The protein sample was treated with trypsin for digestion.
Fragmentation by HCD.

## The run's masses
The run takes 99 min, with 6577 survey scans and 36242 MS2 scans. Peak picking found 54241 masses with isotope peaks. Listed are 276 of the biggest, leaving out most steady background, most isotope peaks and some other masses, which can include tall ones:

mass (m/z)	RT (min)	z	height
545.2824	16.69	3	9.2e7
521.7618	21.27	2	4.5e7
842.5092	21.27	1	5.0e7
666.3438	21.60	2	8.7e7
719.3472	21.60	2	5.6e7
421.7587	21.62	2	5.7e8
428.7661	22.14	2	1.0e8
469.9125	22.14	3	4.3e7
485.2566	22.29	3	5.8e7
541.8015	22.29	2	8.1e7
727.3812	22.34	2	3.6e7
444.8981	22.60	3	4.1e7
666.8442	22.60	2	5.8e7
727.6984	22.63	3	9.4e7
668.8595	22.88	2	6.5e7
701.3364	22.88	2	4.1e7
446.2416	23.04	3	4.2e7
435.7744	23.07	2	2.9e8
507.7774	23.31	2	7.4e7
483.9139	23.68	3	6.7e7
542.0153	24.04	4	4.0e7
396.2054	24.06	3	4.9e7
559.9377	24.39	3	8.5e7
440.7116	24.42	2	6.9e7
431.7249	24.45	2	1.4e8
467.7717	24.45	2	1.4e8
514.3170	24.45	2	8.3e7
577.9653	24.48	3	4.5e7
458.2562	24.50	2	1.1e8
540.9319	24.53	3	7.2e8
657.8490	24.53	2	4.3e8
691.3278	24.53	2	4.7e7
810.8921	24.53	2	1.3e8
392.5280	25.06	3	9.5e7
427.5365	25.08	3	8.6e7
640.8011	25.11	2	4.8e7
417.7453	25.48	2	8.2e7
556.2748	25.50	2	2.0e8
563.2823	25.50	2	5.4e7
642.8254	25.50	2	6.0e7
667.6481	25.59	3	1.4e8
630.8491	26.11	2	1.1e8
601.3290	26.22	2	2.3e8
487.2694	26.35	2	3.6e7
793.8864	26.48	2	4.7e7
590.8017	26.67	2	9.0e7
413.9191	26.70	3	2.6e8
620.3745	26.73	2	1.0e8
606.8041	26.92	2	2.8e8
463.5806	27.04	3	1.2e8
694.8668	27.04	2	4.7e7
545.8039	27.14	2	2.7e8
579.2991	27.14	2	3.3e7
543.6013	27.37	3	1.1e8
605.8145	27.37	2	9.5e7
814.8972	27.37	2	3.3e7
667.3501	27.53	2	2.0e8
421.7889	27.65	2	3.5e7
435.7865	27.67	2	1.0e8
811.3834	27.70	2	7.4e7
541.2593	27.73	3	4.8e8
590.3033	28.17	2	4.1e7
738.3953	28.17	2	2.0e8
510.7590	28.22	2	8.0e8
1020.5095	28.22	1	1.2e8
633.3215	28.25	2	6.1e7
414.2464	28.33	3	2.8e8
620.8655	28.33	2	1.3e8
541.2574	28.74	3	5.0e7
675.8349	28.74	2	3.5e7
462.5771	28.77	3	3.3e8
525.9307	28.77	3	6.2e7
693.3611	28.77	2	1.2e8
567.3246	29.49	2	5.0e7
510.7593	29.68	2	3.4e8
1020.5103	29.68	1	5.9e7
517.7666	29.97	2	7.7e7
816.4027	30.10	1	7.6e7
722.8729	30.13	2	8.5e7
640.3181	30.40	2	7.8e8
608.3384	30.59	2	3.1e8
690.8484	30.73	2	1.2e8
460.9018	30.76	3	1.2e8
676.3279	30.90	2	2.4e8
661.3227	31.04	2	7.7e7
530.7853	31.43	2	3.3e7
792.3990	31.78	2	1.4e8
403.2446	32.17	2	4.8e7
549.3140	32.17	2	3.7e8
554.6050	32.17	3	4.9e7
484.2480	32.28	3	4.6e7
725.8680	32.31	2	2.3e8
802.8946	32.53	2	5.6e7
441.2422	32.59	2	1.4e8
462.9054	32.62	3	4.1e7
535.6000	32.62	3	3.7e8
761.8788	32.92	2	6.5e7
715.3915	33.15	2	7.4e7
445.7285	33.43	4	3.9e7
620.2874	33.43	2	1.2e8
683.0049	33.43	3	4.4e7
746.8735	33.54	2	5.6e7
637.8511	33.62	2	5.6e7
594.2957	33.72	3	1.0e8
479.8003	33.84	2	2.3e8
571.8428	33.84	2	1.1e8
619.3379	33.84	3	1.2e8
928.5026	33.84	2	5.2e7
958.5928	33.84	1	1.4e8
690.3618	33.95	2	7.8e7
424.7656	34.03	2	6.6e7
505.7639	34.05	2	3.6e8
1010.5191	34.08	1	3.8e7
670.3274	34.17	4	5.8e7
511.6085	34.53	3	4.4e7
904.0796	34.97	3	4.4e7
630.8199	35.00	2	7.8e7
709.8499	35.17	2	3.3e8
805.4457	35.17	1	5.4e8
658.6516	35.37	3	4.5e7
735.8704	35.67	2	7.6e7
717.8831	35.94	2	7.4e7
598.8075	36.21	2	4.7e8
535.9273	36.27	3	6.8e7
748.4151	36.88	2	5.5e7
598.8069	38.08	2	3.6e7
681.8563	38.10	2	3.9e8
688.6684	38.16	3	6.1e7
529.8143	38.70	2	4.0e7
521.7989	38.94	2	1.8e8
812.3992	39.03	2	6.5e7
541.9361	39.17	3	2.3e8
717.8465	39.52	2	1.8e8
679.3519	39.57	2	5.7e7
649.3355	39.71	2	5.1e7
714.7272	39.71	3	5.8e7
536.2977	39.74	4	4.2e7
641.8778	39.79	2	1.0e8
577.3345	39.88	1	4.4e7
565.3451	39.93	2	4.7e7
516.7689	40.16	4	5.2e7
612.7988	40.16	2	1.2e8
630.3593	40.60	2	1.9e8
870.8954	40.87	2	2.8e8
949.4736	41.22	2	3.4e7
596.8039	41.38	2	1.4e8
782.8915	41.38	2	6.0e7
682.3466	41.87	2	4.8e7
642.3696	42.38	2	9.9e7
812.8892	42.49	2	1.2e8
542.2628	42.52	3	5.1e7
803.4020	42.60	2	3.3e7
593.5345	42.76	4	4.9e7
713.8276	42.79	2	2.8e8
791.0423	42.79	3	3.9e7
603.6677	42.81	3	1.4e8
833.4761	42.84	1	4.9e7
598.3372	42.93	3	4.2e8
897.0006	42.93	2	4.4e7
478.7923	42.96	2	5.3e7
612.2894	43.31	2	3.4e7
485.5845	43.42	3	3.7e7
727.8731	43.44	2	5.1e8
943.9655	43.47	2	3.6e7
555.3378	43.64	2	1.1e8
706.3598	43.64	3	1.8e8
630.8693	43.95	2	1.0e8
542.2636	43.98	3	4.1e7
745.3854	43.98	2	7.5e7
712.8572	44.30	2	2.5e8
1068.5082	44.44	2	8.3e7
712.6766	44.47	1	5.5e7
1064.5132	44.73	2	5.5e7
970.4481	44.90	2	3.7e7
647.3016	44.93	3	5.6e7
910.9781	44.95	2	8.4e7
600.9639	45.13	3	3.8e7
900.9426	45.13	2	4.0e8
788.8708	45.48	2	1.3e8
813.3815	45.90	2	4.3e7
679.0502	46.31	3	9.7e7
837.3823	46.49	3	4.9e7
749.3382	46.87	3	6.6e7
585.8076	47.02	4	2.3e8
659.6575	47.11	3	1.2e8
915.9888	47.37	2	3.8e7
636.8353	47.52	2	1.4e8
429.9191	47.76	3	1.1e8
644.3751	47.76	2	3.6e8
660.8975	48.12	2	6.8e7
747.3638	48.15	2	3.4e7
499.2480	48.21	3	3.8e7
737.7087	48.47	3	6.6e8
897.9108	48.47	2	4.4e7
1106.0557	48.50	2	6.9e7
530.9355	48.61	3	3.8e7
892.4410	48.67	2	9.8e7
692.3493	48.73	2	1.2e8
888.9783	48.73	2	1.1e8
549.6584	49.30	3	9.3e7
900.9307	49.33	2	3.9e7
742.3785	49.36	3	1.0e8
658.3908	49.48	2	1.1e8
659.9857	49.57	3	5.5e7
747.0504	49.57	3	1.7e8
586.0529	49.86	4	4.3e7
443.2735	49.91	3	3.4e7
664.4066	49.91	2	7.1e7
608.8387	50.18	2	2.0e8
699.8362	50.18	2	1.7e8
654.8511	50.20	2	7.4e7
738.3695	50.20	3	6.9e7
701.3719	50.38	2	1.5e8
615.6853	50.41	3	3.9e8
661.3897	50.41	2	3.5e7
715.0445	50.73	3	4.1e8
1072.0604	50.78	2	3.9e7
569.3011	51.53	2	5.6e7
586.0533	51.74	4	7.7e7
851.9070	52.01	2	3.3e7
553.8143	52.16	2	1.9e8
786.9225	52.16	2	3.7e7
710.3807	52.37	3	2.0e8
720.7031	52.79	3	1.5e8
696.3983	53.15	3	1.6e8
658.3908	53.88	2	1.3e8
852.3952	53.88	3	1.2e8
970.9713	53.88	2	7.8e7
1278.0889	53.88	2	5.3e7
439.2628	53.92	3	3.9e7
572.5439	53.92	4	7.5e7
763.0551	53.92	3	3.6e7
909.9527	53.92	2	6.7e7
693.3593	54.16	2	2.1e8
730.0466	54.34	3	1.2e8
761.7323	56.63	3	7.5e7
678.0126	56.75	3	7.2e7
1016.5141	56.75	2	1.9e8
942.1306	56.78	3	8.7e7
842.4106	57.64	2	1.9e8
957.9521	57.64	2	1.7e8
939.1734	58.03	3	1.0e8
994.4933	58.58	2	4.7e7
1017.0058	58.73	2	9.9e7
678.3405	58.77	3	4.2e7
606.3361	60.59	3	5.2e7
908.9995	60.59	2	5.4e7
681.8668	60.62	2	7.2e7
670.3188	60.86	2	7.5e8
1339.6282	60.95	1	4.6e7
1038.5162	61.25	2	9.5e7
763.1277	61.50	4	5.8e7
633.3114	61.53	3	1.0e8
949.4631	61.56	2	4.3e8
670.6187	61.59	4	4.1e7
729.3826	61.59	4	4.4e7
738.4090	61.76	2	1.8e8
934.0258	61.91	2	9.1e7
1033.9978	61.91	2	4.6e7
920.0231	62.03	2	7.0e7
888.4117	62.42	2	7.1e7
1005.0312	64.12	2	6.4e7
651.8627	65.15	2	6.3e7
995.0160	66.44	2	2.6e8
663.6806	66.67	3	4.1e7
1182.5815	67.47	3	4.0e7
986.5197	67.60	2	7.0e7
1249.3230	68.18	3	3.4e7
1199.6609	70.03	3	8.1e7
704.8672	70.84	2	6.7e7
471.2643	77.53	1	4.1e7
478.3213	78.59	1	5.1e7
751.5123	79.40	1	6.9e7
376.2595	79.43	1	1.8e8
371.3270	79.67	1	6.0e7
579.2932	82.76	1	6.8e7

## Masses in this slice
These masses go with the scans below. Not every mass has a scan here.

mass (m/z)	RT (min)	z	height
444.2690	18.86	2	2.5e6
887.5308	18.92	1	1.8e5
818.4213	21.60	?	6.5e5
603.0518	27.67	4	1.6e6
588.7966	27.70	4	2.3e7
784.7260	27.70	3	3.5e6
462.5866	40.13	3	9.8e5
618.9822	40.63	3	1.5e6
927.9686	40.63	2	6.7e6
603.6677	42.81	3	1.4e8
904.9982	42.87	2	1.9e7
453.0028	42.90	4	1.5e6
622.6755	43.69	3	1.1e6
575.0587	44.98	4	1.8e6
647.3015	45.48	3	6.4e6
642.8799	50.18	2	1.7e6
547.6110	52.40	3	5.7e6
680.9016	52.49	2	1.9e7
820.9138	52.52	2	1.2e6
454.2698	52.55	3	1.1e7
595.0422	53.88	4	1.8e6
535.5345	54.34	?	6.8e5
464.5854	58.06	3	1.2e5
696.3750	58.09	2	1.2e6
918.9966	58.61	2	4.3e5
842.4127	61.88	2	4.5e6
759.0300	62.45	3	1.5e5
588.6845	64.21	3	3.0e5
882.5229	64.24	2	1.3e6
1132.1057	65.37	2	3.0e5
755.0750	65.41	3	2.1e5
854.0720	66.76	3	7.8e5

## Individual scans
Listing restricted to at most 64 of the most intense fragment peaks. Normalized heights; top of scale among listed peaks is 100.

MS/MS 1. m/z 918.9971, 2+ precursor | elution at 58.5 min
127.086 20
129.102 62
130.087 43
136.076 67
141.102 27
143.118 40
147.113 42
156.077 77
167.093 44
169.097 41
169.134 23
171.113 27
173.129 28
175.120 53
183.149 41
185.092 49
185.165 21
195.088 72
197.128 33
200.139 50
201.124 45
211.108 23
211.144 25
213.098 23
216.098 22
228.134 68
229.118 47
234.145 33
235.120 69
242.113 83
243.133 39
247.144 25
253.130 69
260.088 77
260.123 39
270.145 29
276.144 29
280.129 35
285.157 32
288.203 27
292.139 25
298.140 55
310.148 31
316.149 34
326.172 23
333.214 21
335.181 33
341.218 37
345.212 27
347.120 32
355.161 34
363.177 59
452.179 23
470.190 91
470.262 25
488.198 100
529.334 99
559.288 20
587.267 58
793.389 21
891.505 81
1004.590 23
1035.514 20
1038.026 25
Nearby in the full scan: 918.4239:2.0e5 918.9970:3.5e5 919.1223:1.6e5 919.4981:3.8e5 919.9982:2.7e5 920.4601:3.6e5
Fragment matches: 147.113 [y1 +K], 333.214 [y3 +SV], 529.334 [y5 +PV], 891.505 [y9], 1004.590 [y10 +I], 229.118 [b2 +(fo)-LS], 316.149 [b3 +S], 488.198 [b5 +GD], 587.267 [b6 +V], 129.102 [y1-H2O], 130.087 [y1-NH3], 211.108 [b2-H2O], 298.140 [b3-H2O], 355.161 [b4-H2O], 470.190 [b5-H2O], 201.124 [a2], 260.088 [SGD internal], 292.139 [GHP internal], 347.120 [SSGD internal], 363.177 [PAGH internal]
Best hit: (fo)-LSSGDVFVIPAGHPVSVK (confidence 90%)

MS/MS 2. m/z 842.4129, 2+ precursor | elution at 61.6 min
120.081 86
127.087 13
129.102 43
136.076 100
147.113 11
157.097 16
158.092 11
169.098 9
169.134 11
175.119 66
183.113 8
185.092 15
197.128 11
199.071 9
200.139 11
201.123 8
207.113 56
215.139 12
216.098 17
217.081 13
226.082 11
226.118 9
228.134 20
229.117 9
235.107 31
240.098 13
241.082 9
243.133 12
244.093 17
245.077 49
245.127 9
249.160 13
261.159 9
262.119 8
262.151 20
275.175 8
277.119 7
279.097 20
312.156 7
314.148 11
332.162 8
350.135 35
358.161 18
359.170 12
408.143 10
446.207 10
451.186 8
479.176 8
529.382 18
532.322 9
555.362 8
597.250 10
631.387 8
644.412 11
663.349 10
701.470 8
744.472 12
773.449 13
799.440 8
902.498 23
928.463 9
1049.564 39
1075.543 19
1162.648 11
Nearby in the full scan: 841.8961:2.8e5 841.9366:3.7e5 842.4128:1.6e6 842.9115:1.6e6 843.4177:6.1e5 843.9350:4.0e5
Fragment matches: nothing assigned
Best hit: none found

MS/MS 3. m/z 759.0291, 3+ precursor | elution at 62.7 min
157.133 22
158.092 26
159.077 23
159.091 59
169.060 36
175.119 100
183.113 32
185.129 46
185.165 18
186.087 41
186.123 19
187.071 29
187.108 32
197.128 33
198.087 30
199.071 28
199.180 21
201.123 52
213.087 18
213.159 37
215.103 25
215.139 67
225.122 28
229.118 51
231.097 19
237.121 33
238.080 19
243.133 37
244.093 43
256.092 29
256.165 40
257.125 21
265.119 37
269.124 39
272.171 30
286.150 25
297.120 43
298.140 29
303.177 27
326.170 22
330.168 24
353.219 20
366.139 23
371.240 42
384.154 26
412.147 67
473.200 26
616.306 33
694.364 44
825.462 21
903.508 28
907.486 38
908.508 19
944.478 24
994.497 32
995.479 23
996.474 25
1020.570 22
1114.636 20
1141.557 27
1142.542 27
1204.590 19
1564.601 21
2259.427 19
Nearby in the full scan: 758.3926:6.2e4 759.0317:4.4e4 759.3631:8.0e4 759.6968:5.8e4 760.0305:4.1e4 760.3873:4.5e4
Fragment matches: 175.119 [y1 +R], 371.240 [y3 +PV], 186.123 [y3++], 694.364 [y6 +GHE], 1141.557 [y9 +FWN], 187.071 [b2 +EG], 244.093 [b3 +G], 158.092 [y1-NH3], 169.060 [b2-H2O], 297.120 [b4-H2O], 412.147 [b5-H2O], 159.077 [a2], 186.087 [GGA internal], 326.170 [EPV internal], 159.091 [Imm-W]
Best hit: EGGADVIETYVFWNGHEPVR (confidence 90%)

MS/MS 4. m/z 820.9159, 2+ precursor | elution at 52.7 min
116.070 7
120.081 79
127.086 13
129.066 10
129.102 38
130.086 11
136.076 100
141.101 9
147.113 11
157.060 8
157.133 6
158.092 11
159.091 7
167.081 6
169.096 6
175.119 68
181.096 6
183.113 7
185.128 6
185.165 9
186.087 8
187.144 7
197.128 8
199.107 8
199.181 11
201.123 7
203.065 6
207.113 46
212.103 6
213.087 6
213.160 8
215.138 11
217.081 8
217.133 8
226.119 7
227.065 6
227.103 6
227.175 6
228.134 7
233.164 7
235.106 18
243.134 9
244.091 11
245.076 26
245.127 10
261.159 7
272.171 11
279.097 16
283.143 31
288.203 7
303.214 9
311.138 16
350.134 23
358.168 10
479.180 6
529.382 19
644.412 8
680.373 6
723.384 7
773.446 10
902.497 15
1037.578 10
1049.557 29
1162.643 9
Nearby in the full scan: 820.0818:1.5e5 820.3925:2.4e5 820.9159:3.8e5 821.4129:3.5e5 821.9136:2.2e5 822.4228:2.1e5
Fragment matches: 175.119 [y1 +R], 303.214 [y2 +K], 529.382 [y4 +LL], 644.412 [y5 +D], 773.446 [y6 +E], 902.497 [y7 +E], 1049.557 [y8 +F], 1162.643 [y9 +L], 235.106 [b2 +AY], 350.134 [b3 +D], 479.180 [b4 +E], 158.092 [y1-NH3], 207.113 [a2], 199.181 [LL-CO internal], 215.138 [EL-CO internal], 217.081 [DE-CO internal], 227.065 [DE-H2O internal], 227.175 [LL internal], 233.164 [LF-CO internal], 243.134 [EL internal], 245.076 [DE internal], 261.159 [LF internal], 279.097 [YD internal], 120.081 [Imm-F], 136.076 [Imm-Y]
Best hit: AYDELFEEDLLKR (confidence 99%)

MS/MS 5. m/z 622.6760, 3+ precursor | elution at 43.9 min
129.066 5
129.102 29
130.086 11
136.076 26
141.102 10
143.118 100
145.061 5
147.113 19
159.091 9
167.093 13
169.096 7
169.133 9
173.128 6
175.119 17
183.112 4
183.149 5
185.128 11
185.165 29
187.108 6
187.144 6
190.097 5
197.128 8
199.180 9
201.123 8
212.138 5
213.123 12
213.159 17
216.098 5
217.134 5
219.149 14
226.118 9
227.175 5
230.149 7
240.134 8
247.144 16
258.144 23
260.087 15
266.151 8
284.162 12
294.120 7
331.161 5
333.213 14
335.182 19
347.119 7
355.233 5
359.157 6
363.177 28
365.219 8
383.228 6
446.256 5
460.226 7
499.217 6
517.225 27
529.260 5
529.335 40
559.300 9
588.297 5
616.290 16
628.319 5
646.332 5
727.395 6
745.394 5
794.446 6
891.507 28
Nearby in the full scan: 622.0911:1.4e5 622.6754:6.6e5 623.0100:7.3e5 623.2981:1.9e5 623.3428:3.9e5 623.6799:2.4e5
Fragment matches: 147.113 [y1 +K], 333.213 [y3 +SV], 529.335 [y5 +PV], 794.446 [y8 +AGH], 891.507 [y9 +P], 446.256 [y9++], 258.144 [b2 +(cam)-LS], 517.225 [b5 +SGD], 616.290 [b6 +V], 129.102 [y1-H2O], 130.086 [y1-NH3], 240.134 [b2-H2O], 499.217 [b5-H2O], 143.118 [a1], 230.149 [a2], 588.297 [a6], 226.118 [PAG internal], 260.087 [SGD internal], 266.151 [PVS-H2O internal], 284.162 [PVS internal], 347.119 [SSGD internal], 359.157 [SGDV internal], 363.177 [PAGH internal], 383.228 [PVSV internal], 559.300 [PAGHPV internal]
Best hit: (cam)-LSSGDVFVIPAGHPVSVK (confidence 35%)

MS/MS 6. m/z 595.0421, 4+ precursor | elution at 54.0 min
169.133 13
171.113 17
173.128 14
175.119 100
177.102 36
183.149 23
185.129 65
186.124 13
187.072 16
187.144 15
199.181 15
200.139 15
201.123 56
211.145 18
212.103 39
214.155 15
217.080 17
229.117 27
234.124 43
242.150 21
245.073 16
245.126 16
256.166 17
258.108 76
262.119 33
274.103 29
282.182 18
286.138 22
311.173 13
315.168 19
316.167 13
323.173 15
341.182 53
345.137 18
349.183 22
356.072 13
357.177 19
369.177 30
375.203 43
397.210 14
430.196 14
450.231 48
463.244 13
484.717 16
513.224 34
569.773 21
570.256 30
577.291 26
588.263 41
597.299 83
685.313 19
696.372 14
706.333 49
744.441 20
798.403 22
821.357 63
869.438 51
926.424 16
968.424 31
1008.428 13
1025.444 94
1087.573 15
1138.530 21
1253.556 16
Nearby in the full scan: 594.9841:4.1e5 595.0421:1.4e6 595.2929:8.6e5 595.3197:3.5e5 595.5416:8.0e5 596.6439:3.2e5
Fragment matches: 175.119 [y1 +R], 463.244 [y3 +C(cam)K], 577.291 [y4 +N], 706.333 [y5 +E], 821.357 [y6 +D], 968.424 [y7 +F], 484.717 [y7++], 1025.444 [y8 +G], 513.224 [y8++], 1138.530 [y9 +L], 569.773 [y9++], 1253.556 [y10 +D], 597.299 [y16+++], 274.103 [b3 +SAD], 345.137 [b4 +A], 588.263 [b6 +KD], 685.313 [b7 +P], 798.403 [b8 +L], 869.438 [b9 +A], 1008.428 [y8-NH3], 570.256 [b6-H2O], 696.372 [b15-H2O++], 171.113 [LG internal], 183.149 [PL-CO internal], 185.129 [LA internal], 187.072 [AD internal], 200.139 [AK internal], 201.123 [DL-CO internal], 211.145 [PL internal], 229.117 [DL internal], 256.166 [ALA internal], 258.108 [ADA internal], 282.182 [PLA internal], 286.138 [DLG internal], 315.168 [DAK internal], 341.182 [KDP internal], 357.177 [ADLG internal], 397.210 [DPLA internal], 430.196 [DAKD internal]
Best hit: SADAKDPLALAADLGFDENC(cam)KR (confidence 99%)

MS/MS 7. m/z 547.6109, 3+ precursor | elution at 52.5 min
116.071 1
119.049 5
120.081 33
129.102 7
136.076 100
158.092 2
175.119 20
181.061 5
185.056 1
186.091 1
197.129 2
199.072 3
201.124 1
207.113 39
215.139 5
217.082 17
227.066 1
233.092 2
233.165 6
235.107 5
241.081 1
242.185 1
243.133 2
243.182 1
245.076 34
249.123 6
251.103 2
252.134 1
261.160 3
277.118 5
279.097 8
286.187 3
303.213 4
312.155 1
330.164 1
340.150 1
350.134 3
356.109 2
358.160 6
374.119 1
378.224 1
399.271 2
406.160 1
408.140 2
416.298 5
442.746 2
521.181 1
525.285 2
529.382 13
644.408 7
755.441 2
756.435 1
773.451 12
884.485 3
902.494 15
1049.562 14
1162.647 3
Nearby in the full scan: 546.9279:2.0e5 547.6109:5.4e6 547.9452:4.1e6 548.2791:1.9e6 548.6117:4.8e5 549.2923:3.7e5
Same neutral mass as scan 4, at another charge and at about the same time. The peaks in common include scan 4's y1, y2, y4, y5, y6, y7, y8 and y9.
Fragment matches: 175.119 [y1 +R], 303.213 [y2 +K], 416.298 [y3 +L], 529.382 [y4 +L], 644.408 [y5 +D], 773.451 [y6 +E], 902.494 [y7 +E], 1049.562 [y8 +F], 525.285 [y8++], 1162.647 [y9 +L], 235.107 [b2 +AY], 350.134 [b3 +D], 158.092 [y1-NH3], 286.187 [y2-NH3], 399.271 [y3-NH3], 755.441 [y6-H2O], 378.224 [y6-H2O++], 884.485 [y7-H2O], 442.746 [y7-H2O++], 207.113 [a2], 215.139 [EL-CO internal], 217.082 [DE-CO internal], 227.066 [DE-H2O internal], 233.165 [LF-CO internal], 242.185 [LK internal], 243.133 [EL internal], 245.076 [DE internal], 249.123 [FE-CO internal], 251.103 [YD-CO internal], 261.160 [LF internal], 277.118 [FE internal], 279.097 [YD internal], 340.150 [DEL-H2O internal], 356.109 [EED-H2O internal], 358.160 [DEL internal], 374.119 [EED internal], 406.160 [FEE internal], 408.140 [YDE internal], 120.081 [Imm-F], 136.076 [Imm-Y]
Best hit: AYDELFEEDLLKR (confidence 99%)

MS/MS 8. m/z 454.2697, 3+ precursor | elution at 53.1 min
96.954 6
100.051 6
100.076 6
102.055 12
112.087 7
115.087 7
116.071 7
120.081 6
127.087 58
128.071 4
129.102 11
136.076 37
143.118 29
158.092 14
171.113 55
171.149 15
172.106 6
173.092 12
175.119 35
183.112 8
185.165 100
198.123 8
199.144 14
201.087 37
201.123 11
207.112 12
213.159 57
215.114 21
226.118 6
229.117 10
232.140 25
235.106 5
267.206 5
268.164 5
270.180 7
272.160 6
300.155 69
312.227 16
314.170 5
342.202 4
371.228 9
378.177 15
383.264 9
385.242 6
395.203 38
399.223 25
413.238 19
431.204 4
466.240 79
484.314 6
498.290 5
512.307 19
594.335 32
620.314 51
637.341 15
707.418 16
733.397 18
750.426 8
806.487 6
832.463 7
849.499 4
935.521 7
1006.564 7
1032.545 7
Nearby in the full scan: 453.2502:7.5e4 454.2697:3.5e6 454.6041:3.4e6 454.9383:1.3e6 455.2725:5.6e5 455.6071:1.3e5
Fragment matches: 175.119 [y1 +R], 232.140 [y2 +G], 395.203 [y3 +Y], 466.240 [y4 +A], 637.341 [y5 +K(carb)], 750.426 [y6 +I], 849.499 [y7 +V], 213.159 [b2 +IV], 312.227 [b3 +V], 383.264 [b4 +A], 512.307 [b5 +E], 158.092 [y1-NH3], 215.114 [y2-NH3], 378.177 [y3-NH3], 620.314 [y5-NH3], 733.397 [y6-NH3], 832.463 [y7-NH3], 1032.545 [y9-NH3], 185.165 [a2], 484.314 [a5], 143.118 [VA-CO internal], 171.113 [VA internal], 171.149 [VV-CO internal], 173.092 [AE-CO internal], 199.144 [VV internal], 201.087 [AE internal], 201.123 [EV-CO internal], 207.112 [AY-CO internal], 229.117 [EV internal], 235.106 [AY internal], 270.180 [VVA internal], 300.155 [VAE internal], 342.202 [EVI internal], 399.223 [VVAE internal], 413.238 [AEVI internal], 102.055 [Imm-E], 112.087 [Imm-R-NH3], 136.076 [Imm-Y]
Best hit: IVVAEVIK(carb)AYGR (confidence 90%)

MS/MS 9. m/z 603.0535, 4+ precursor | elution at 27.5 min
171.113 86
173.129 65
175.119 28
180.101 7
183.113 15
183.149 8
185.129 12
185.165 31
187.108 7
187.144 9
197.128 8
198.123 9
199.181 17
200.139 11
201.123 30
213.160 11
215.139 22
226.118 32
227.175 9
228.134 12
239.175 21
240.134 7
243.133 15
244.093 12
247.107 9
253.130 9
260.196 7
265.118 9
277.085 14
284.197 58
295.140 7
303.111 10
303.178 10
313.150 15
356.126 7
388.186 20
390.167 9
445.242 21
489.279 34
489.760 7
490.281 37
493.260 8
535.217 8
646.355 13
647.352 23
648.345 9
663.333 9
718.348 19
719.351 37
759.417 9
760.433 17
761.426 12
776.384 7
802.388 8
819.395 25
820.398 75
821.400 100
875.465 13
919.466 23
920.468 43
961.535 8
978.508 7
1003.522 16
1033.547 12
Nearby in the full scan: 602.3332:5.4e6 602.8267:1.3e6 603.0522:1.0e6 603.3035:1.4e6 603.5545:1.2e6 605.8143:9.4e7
Fragment matches: 445.242 [y4], 978.508 [y8], 489.760 [y8++], 920.468 [y16-NH3++], 388.186 [b3-H2O], 535.217 [b4-H2O], 265.118 [a2]
Best hit: EYLM(ox)EPLPQSINPNHK(cam)PSNK (confidence 20%); alternatively EYLM(ox)EPLPQSINPNH(cam)KPSNK (confidence 15%)
The site of the modification is ambiguous.

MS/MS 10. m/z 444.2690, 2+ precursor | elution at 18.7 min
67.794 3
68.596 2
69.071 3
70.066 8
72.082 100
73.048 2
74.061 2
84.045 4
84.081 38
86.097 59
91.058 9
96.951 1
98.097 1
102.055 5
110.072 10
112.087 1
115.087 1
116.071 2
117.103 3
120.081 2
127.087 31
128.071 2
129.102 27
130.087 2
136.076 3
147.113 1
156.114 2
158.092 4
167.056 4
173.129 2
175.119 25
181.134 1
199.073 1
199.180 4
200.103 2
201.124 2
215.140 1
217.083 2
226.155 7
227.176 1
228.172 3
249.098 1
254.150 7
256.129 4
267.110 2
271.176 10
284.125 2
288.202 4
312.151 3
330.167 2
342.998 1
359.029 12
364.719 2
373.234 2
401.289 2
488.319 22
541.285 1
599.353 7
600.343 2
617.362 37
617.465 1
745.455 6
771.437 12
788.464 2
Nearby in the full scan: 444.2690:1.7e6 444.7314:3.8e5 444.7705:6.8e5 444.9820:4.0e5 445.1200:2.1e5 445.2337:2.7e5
Fragment matches: 175.119 [y1 +R], 288.202 [y2 +I], 401.289 [y3 +I], 488.319 [y4 +S], 617.362 [y5 +E], 788.464 [y6 +K(carb)], 271.176 [b2 +VK(carb)], 158.092 [y1-NH3], 599.353 [y5-H2O], 771.437 [y6-NH3], 254.150 [b2-NH3], 173.129 [SI-CO internal], 199.073 [ES-H2O internal], 199.180 [II-CO internal], 201.124 [SI internal], 217.083 [ES internal], 227.176 [II internal], 330.167 [ESI internal], 72.082 [Imm-V], 84.045 [Imm-E-H2O], 86.097 [Imm-L/I], 102.055 [Imm-E], 112.087 [Imm-R-NH3]
Best hit: VK(carb)ESIIR (confidence 85%); alternatively (carb)-VKESIIR (confidence 5%)
The site of the modification is ambiguous.

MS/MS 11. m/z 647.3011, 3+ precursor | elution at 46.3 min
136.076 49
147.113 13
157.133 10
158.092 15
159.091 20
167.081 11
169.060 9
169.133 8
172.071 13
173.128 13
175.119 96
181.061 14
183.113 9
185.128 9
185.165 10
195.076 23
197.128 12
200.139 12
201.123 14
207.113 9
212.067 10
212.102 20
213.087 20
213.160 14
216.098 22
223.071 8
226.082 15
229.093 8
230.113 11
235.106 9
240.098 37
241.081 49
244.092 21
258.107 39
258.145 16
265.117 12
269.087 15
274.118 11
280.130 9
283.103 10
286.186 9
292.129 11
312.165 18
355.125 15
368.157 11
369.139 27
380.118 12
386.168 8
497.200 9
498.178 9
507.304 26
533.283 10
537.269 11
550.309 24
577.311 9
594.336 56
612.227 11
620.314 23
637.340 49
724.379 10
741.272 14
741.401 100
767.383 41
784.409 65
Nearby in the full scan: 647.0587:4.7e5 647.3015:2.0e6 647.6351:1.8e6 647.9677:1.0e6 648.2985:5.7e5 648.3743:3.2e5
Fragment matches: 175.119 [y1 +R], 550.309 [y4 +GFK(carb)], 637.340 [y5 +S], 784.409 [y6 +F], 258.107 [b2 +QE], 386.168 [b3 +Q], 158.092 [y1-NH3], 533.283 [y4-NH3], 620.314 [y5-NH3], 767.383 [y6-NH3], 240.098 [b2-H2O], 241.081 [b2-NH3], 368.157 [b3-H2O], 369.139 [b3-NH3], 497.200 [b4-H2O], 498.178 [b4-NH3], 612.227 [b5-NH3], 741.272 [b6-NH3], 230.113 [a2], 172.071 [GN internal], 207.113 [FS-CO internal], 216.098 [EN-CO internal], 226.082 [EN-H2O internal], 229.093 [NN internal], 235.106 [FS internal], 244.092 [EN internal], 274.118 [FSG-H2O internal], 292.129 [FSG internal]
Best hit: QEQENEGNNIFSGFK(carb)R (confidence 40%)

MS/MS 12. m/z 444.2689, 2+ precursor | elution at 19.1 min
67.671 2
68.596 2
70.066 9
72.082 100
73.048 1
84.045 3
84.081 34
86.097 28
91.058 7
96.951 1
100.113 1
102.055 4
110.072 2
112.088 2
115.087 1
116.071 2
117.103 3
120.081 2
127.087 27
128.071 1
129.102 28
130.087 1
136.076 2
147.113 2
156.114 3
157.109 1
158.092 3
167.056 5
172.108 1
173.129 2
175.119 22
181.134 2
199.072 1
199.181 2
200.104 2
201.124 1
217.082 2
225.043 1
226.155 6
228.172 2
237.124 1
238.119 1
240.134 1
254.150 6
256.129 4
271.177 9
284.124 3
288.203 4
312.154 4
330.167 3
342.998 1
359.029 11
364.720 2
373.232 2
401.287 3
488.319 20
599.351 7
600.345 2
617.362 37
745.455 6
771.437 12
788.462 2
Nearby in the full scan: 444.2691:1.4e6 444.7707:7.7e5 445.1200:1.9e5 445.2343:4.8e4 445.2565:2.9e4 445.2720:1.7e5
The same precursor as scan 10 and at about the same time. Shared peaks include that scan's b2, y1, y2, y3, y4, y5 and y6.
Fragment matches: 175.119 [y1 +R], 288.203 [y2 +I], 401.287 [y3 +I], 488.319 [y4 +S], 617.362 [y5 +E], 788.462 [y6 +K(carb)], 271.177 [b2 +VK(carb)], 157.109 [y1-H2O], 158.092 [y1-NH3], 599.351 [y5-H2O], 771.437 [y6-NH3], 254.150 [b2-NH3], 173.129 [SI-CO internal], 199.072 [ES-H2O internal], 201.124 [SI internal], 217.082 [ES internal], 312.154 [ESI-H2O internal], 330.167 [ESI internal], 72.082 [Imm-V], 84.045 [Imm-E-H2O], 86.097 [Imm-L/I], 102.055 [Imm-E], 112.088 [Imm-R-NH3]
Best hit: VK(carb)ESIIR (confidence 80%); alternatively (carb)-VKESIIR (confidence 10%)
The site of the modification is ambiguous.

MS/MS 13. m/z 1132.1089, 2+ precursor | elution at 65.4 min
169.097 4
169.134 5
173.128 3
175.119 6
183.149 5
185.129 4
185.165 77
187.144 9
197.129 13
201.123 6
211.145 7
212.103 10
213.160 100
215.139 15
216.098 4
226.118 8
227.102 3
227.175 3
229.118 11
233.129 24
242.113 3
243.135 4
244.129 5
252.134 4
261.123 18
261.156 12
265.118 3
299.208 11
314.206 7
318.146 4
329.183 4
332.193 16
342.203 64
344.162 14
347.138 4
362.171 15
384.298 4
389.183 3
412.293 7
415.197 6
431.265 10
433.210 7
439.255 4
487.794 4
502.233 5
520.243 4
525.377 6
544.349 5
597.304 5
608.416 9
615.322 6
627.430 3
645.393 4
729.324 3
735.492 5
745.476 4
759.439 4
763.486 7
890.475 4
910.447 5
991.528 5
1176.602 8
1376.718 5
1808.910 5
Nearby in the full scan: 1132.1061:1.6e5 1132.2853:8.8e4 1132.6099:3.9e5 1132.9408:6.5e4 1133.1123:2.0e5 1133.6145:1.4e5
Fragment matches: 261.156 [y2 +NK], 332.193 [y3 +A], 431.265 [y4 +V], 544.349 [y5 +L], 645.393 [y6 +T], 759.439 [y7 +N], 890.475 [y8 +M], 991.528 [y9 +T], 1176.602 [y11 +GQ], 1376.718 [y13 +SL], 1808.910 [y17], 213.160 [b2 +LV], 342.203 [b3 +E], 244.129 [y2-NH3], 185.165 [a2], 314.206 [a3], 173.128 [SL-CO internal], 183.149 [IP-CO internal], 187.144 [TL-CO internal], 197.129 [TL-H2O internal], 201.123 [SL internal], 211.145 [IP internal], 215.139 [TL internal], 216.098 [NT internal], 229.118 [VE internal], 233.129 [PY-CO internal], 243.135 [EI internal], 261.123 [PY internal], 265.118 [YT internal], 329.183 [NTL internal], 344.162 [PYT-H2O internal], 347.138 [TMN internal], 362.171 [PYT internal], 433.210 [PYTA internal], 439.255 [VEIP internal], 520.243 [PYTAS internal]
Best hit: LVEIPYTASLGQTMNTLVANK (confidence 99%)

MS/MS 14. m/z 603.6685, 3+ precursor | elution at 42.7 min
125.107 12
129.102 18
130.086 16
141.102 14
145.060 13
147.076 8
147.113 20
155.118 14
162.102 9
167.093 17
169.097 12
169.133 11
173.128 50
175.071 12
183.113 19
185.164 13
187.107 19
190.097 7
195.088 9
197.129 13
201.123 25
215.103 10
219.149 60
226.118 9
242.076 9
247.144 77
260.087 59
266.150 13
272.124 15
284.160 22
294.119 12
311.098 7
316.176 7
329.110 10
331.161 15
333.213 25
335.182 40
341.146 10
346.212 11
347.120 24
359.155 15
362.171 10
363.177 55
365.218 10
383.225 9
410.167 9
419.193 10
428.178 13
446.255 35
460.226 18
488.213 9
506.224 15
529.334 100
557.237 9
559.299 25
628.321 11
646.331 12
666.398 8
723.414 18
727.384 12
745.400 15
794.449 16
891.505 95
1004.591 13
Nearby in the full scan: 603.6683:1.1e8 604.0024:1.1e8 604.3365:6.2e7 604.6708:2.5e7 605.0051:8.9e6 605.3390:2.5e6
Against scan 1, the neutral mass is about 28.00 Da lighter. The peaks in common include that scan's y1, y3, y5, y9 and y10. Moved by the same mass: scan 1's b2 to 201.123.
Fragment matches: 147.113 [y1 +K], 333.213 [y3 +SV], 529.334 [y5 +PV], 666.398 [y6 +H], 723.414 [y7 +G], 794.449 [y8 +A], 891.505 [y9 +P], 446.255 [y9++], 1004.591 [y10 +I], 201.123 [b2 +LS], 129.102 [y1-H2O], 130.086 [y1-NH3], 183.113 [b2-H2O], 173.128 [a2], 226.118 [PAG internal], 242.076 [SGD-H2O internal], 260.087 [SGD internal], 266.150 [PVS-H2O internal], 272.124 [GDV internal], 284.160 [PVS internal], 346.212 [VFV internal], 347.120 [SSGD internal], 359.155 [SGDV internal], 362.171 [DVF internal], 363.177 [PAGH internal], 383.225 [PVSV internal], 419.193 [GDVF internal], 460.226 [PAGHP internal], 559.299 [PAGHPV internal]
Best hit: LSSGDVFVIPAGHPVSVK (confidence 99%)

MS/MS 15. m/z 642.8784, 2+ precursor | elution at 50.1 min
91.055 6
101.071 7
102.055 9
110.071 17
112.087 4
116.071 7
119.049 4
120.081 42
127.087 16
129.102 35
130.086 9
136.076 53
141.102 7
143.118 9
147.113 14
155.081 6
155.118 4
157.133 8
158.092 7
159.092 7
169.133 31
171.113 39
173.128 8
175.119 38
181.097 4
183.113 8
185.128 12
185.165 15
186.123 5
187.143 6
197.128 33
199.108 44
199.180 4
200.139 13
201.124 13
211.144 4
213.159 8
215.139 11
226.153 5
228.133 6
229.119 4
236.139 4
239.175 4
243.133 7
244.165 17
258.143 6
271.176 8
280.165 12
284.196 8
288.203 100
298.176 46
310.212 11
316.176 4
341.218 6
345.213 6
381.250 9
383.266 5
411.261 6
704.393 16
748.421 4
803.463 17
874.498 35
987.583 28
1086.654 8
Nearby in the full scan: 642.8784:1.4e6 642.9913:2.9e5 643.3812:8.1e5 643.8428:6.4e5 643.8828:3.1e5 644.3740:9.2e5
Fragment matches: 175.119 [y1 +R], 288.203 [y2 +I], 704.393 [y6], 803.463 [y7 +V], 874.498 [y8 +A], 987.583 [y9 +I], 1086.654 [y10 +V], 199.108 [b2 +TP], 298.176 [b3 +V], 411.261 [b4 +I], 158.092 [y1-NH3], 271.176 [y2-NH3], 181.097 [b2-H2O], 280.165 [b3-H2O], 171.113 [a2], 383.266 [a4], 157.133 [IA-CO internal], 169.133 [PV-CO internal], 173.128 [SL-CO internal], 183.113 [SL-H2O internal], 185.128 [IA internal], 185.165 [VI-CO internal], 187.143 [LT-CO internal], 197.128 [PV internal], 201.124 [SL internal], 213.159 [VI internal], 215.139 [LT internal], 229.119 [DI internal], 258.143 [AVS internal], 284.196 [VIA internal], 310.212 [PVI internal], 381.250 [PVIA internal], 112.087 [Imm-R-NH3]
Best hit: TPVIAVSLTDIR (confidence 99%)

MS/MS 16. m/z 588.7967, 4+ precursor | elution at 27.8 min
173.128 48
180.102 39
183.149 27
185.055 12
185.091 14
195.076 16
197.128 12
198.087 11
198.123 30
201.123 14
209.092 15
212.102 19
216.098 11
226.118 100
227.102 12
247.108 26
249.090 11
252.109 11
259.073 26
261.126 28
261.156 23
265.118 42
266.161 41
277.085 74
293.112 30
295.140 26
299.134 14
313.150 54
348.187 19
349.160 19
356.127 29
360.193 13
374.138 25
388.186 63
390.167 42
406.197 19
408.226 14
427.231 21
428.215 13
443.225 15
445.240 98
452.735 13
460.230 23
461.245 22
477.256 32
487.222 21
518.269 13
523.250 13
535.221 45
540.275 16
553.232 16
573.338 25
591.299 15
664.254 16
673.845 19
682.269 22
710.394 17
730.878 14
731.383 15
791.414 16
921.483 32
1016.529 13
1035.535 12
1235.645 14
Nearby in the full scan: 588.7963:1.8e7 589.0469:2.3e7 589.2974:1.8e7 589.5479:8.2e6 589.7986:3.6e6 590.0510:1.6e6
Fragment matches: 261.156 [y2 +NK], 348.187 [y3 +S], 445.240 [y4 +P], 573.338 [y5 +K], 710.394 [y6 +H], 921.483 [y8 +PN], 461.245 [y8++], 1035.535 [y9 +N], 518.269 [y9++], 1235.645 [y11 +SI], 730.878 [y13++ +PQ], 293.112 [b2 +EY], 406.197 [b3 +L], 553.232 [b4 +M(ox)], 682.269 [b5 +E], 427.231 [y4-H2O], 428.215 [y4-NH3], 452.735 [y8-NH3++], 673.845 [y12-NH3++], 388.186 [b3-H2O], 535.221 [b4-H2O], 664.254 [b5-H2O], 265.118 [a2], 295.140 [PQS-H2O internal], 299.134 [PSN internal], 313.150 [PQS internal], 349.160 [PNH internal], 356.127 [M(ox)EP-H2O internal], 374.138 [M(ox)EP internal], 390.167 [LM(ox)E internal], 443.225 [QSIN internal], 477.256 [PNHK internal], 487.222 [LM(ox)EP internal], 540.275 [PQSIN internal], 731.383 [y13++ M+1]
Best hit: EYLM(ox)EPLPQSINPNHKPSNK (confidence 99%)

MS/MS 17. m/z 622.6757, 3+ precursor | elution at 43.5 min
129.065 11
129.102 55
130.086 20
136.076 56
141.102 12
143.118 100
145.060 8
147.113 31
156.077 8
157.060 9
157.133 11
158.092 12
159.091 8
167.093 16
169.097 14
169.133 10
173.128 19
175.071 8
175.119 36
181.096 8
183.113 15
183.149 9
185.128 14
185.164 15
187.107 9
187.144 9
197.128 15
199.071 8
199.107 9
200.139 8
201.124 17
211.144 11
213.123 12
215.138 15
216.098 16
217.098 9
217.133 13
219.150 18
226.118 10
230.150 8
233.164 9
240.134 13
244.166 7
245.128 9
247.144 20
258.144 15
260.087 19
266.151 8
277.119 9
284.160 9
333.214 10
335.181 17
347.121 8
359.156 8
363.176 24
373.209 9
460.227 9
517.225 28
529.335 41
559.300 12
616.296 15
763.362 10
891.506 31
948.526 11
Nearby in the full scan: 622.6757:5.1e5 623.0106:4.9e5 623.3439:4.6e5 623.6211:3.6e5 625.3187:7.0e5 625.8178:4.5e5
Fragment matches: 147.113 [y1 +K], 333.214 [y3 +SV], 529.335 [y5 +PV], 891.506 [y9], 258.144 [b2 +(cam)-LS], 517.225 [b5 +SGD], 616.296 [b6 +V], 763.362 [b7 +F], 129.102 [y1-H2O], 130.086 [y1-NH3], 240.134 [b2-H2O], 143.118 [a1], 230.150 [a2], 226.118 [PAG internal], 260.087 [SGD internal], 266.151 [PVS-H2O internal], 284.160 [PVS internal], 347.121 [SSGD internal], 359.156 [SGDV internal], 363.176 [PAGH internal], 559.300 [PAGHPV internal]
Best hit: (cam)-LSSGDVFVIPAGHPVSVK (confidence 35%)

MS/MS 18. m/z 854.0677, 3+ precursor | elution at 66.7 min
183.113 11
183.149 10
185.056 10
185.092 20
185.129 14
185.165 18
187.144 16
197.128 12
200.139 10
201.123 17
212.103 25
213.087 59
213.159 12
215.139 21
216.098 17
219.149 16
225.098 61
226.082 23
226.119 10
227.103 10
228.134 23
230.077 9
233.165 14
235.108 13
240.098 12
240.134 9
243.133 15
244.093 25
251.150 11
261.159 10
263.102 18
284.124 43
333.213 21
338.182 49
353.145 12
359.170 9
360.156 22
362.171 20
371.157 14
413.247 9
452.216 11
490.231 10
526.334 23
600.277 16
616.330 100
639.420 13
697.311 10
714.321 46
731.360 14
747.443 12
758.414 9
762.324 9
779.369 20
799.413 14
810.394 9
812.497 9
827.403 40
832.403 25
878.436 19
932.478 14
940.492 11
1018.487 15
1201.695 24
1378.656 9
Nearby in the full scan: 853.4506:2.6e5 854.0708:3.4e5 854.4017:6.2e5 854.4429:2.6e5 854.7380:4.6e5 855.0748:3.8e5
Fragment matches: 333.213 [y3 +SVK], 616.330 [y6 +PAD], 731.360 [y7 +D], 832.403 [y8 +T], 1018.487 [y9 +W], 779.369 [y20+++], 225.098 [b2 +SH], 338.182 [b3 +L], 243.133 [b4++ +F], 600.277 [b5 +D], 714.321 [b6 +N], 827.403 [b7 +I], 940.492 [b8 +I], 799.413 [a7], 284.124 [DPA internal], 360.156 [PDF internal], 371.157 [PADS internal], 490.231 [LFDN internal]
Best hit: SHLFDNIINEPDFWTDPADSVK (confidence 99%)

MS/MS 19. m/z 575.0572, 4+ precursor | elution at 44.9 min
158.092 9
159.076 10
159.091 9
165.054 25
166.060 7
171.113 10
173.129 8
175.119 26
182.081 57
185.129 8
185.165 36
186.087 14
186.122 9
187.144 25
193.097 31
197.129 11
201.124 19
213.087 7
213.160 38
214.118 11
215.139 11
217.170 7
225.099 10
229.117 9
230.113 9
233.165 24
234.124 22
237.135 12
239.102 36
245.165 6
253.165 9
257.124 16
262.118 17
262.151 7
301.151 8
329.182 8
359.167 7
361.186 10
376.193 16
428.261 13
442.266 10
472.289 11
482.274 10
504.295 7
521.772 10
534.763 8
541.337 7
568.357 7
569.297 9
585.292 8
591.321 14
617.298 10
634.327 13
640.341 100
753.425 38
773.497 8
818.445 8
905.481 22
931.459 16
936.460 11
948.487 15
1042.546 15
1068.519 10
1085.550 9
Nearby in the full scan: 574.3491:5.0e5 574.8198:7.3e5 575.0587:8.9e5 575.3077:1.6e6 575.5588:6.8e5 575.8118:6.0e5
Fragment matches: nothing assigned
Best hit: no confident match

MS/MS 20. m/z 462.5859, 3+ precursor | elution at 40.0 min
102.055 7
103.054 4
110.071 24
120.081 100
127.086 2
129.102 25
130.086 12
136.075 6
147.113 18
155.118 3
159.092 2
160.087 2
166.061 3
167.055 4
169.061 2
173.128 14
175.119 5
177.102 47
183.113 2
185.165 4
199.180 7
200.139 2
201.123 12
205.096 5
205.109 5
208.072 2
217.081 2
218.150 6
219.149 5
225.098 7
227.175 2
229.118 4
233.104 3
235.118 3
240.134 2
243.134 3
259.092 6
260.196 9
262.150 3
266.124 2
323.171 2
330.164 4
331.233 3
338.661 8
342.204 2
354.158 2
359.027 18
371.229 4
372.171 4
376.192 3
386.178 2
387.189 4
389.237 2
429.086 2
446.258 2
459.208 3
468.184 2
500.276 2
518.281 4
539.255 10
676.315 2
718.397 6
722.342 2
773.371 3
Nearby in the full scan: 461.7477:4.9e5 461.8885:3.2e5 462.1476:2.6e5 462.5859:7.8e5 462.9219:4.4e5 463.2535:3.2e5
Fragment matches: nothing assigned
Best hit: unknown

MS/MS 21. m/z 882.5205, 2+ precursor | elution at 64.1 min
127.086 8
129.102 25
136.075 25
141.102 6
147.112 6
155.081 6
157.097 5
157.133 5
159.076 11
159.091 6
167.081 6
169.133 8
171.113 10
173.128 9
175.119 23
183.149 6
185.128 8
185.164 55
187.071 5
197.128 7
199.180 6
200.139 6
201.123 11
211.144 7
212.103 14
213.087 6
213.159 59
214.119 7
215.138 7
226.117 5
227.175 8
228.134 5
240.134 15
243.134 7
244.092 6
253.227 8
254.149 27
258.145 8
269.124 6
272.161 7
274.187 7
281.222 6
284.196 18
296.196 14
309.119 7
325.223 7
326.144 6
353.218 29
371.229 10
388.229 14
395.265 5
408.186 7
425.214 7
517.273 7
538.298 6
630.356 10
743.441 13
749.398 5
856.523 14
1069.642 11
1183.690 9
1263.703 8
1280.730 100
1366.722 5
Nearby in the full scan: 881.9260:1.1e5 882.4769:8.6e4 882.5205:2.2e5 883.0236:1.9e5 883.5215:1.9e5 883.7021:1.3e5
Fragment matches: 175.119 [y1 +R], 274.187 [y2 +V], 388.229 [y3 +N], 517.273 [y4 +E], 630.356 [y5 +L], 743.441 [y6 +L], 856.523 [y7 +L], 1069.642 [y10 +GGV], 1280.730 [y12 +PN], 213.159 [b2 +LV], 284.196 [b3 +A], 371.229 [b4 +S], 1263.703 [y12-NH3], 353.218 [b4-H2O], 185.164 [a2], 129.102 [GV-CO internal], 157.097 [GV internal], 159.076 [AS internal], 171.113 [VA internal], 173.128 [SL-CO internal], 183.149 [LP-CO internal], 199.180 [LL-CO internal], 201.123 [SL internal], 211.144 [LP internal], 212.103 [PN internal], 214.119 [NV internal], 215.138 [LE-CO internal], 227.175 [LL internal], 240.134 [VAS-H2O internal], 243.134 [LE internal], 244.092 [EN internal], 254.149 [ASL-H2O internal], 258.145 [VAS internal], 269.124 [PNG internal], 272.161 [ASL internal], 326.144 [PNGG internal], 425.214 [PNGGV internal], 538.298 [PNGGVL internal]
Best hit: LVASLPNGGVLLLENVR (confidence 99%)

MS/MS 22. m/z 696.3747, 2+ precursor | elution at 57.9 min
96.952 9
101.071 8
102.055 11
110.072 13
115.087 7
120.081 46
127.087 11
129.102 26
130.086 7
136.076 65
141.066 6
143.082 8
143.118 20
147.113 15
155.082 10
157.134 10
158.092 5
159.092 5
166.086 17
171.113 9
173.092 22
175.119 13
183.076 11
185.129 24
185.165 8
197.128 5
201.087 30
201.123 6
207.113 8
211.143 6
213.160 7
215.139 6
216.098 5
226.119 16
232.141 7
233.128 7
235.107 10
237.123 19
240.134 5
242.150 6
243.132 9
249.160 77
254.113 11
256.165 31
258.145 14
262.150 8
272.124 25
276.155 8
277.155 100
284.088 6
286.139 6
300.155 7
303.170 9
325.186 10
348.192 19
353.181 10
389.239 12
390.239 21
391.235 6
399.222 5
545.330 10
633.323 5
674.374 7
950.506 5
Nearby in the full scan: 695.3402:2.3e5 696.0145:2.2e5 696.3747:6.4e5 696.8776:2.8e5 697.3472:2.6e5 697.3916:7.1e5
Fragment matches: 147.113 [y1 +K], 276.155 [y2 +E], 389.239 [y3 +I], 545.330 [y5 +GV], 674.374 [y6 +E], 201.087 [b2 +EA], 272.124 [b3 +A], 129.102 [y1-H2O], 130.086 [y1-NH3], 258.145 [y2-H2O], 183.076 [b2-H2O], 254.113 [b3-H2O], 353.181 [b4-H2O], 102.055 [a1], 173.092 [a2], 242.150 [AAV internal], 286.139 [EGV internal], 300.155 [LEG internal], 348.192 [AYL internal], 399.222 [LEGV internal], 136.076 [Imm-Y]
Best hit: EAAVAYLEGVIEK (confidence 99%)

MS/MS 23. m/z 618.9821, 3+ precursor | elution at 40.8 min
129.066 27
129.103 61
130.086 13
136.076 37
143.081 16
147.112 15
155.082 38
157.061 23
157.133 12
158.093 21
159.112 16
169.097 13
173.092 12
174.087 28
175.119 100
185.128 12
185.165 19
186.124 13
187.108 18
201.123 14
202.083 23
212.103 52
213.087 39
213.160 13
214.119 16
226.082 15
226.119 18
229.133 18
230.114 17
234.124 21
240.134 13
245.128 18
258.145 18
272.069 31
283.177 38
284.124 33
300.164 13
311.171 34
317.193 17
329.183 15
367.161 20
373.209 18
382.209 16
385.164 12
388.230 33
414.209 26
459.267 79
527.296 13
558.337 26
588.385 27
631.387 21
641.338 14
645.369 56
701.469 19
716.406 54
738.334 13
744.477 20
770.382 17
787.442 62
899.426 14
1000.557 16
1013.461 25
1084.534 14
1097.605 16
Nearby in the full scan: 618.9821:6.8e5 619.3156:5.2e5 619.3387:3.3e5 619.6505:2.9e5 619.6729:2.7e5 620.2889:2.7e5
Fragment matches: 175.119 [y1 +R], 317.193 [y3 +AA], 388.230 [y4 +A], 459.267 [y5 +A], 558.337 [y6 +V], 645.369 [y7 +S], 716.406 [y8 +A], 787.442 [y9 +A], 1000.557 [y12 +GGV], 1097.605 [y13 +P], 202.083 [b2 +NS], 158.093 [y1-NH3], 229.133 [y2-NH3], 300.164 [y3-NH3], 174.087 [a2], 212.103 [PGG internal], 214.119 [GGV internal], 230.114 [AAS internal], 240.134 [ASV-H2O internal], 258.145 [ASV internal], 284.124 [PDA internal], 311.171 [PGGV internal], 329.183 [VAAS internal], 382.209 [PGGVA internal]
Best hit: NSPDATATPGGVAASVAAAAR (confidence 99%)

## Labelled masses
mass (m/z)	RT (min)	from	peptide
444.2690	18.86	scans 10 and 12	VK(carb)ESIIR (site uncertain)
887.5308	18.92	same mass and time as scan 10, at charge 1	VK(carb)ESIIR (site uncertain)
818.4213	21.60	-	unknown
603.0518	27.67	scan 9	EYLM(ox)EPLPQSINPNHK(cam)PSNK (only a guess)
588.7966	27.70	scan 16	EYLM(ox)EPLPQSINPNHKPSNK
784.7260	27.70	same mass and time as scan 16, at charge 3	EYLM(ox)EPLPQSINPNHKPSNK
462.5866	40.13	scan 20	unknown
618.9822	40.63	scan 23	NSPDATATPGGVAASVAAAAR
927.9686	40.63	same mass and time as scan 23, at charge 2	NSPDATATPGGVAASVAAAAR
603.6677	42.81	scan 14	LSSGDVFVIPAGHPVSVK
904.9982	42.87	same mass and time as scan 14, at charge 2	LSSGDVFVIPAGHPVSVK
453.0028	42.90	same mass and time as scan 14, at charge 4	LSSGDVFVIPAGHPVSVK
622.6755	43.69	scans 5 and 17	(cam)-LSSGDVFVIPAGHPVSVK (only a guess)
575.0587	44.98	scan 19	unknown
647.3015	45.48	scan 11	QEQENEGNNIFSGFK(carb)R (only a guess)
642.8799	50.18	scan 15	TPVIAVSLTDIR
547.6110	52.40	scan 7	AYDELFEEDLLKR
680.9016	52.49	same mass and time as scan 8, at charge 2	IVVAEVIK(carb)AYGR
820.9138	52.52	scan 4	AYDELFEEDLLKR
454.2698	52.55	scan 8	IVVAEVIK(carb)AYGR
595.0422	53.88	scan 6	SADAKDPLALAADLGFDENC(cam)KR
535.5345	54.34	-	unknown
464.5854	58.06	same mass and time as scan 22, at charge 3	EAAVAYLEGVIEK
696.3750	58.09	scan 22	EAAVAYLEGVIEK
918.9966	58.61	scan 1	(fo)-LSSGDVFVIPAGHPVSVK
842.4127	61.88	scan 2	unknown
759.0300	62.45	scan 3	EGGADVIETYVFWNGHEPVR
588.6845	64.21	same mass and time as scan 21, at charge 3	LVASLPNGGVLLLENVR
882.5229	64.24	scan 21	LVASLPNGGVLLLENVR
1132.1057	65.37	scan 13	LVEIPYTASLGQTMNTLVANK
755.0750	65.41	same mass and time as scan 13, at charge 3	LVEIPYTASLGQTMNTLVANK
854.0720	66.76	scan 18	SHLFDNIINEPDFWTDPADSVK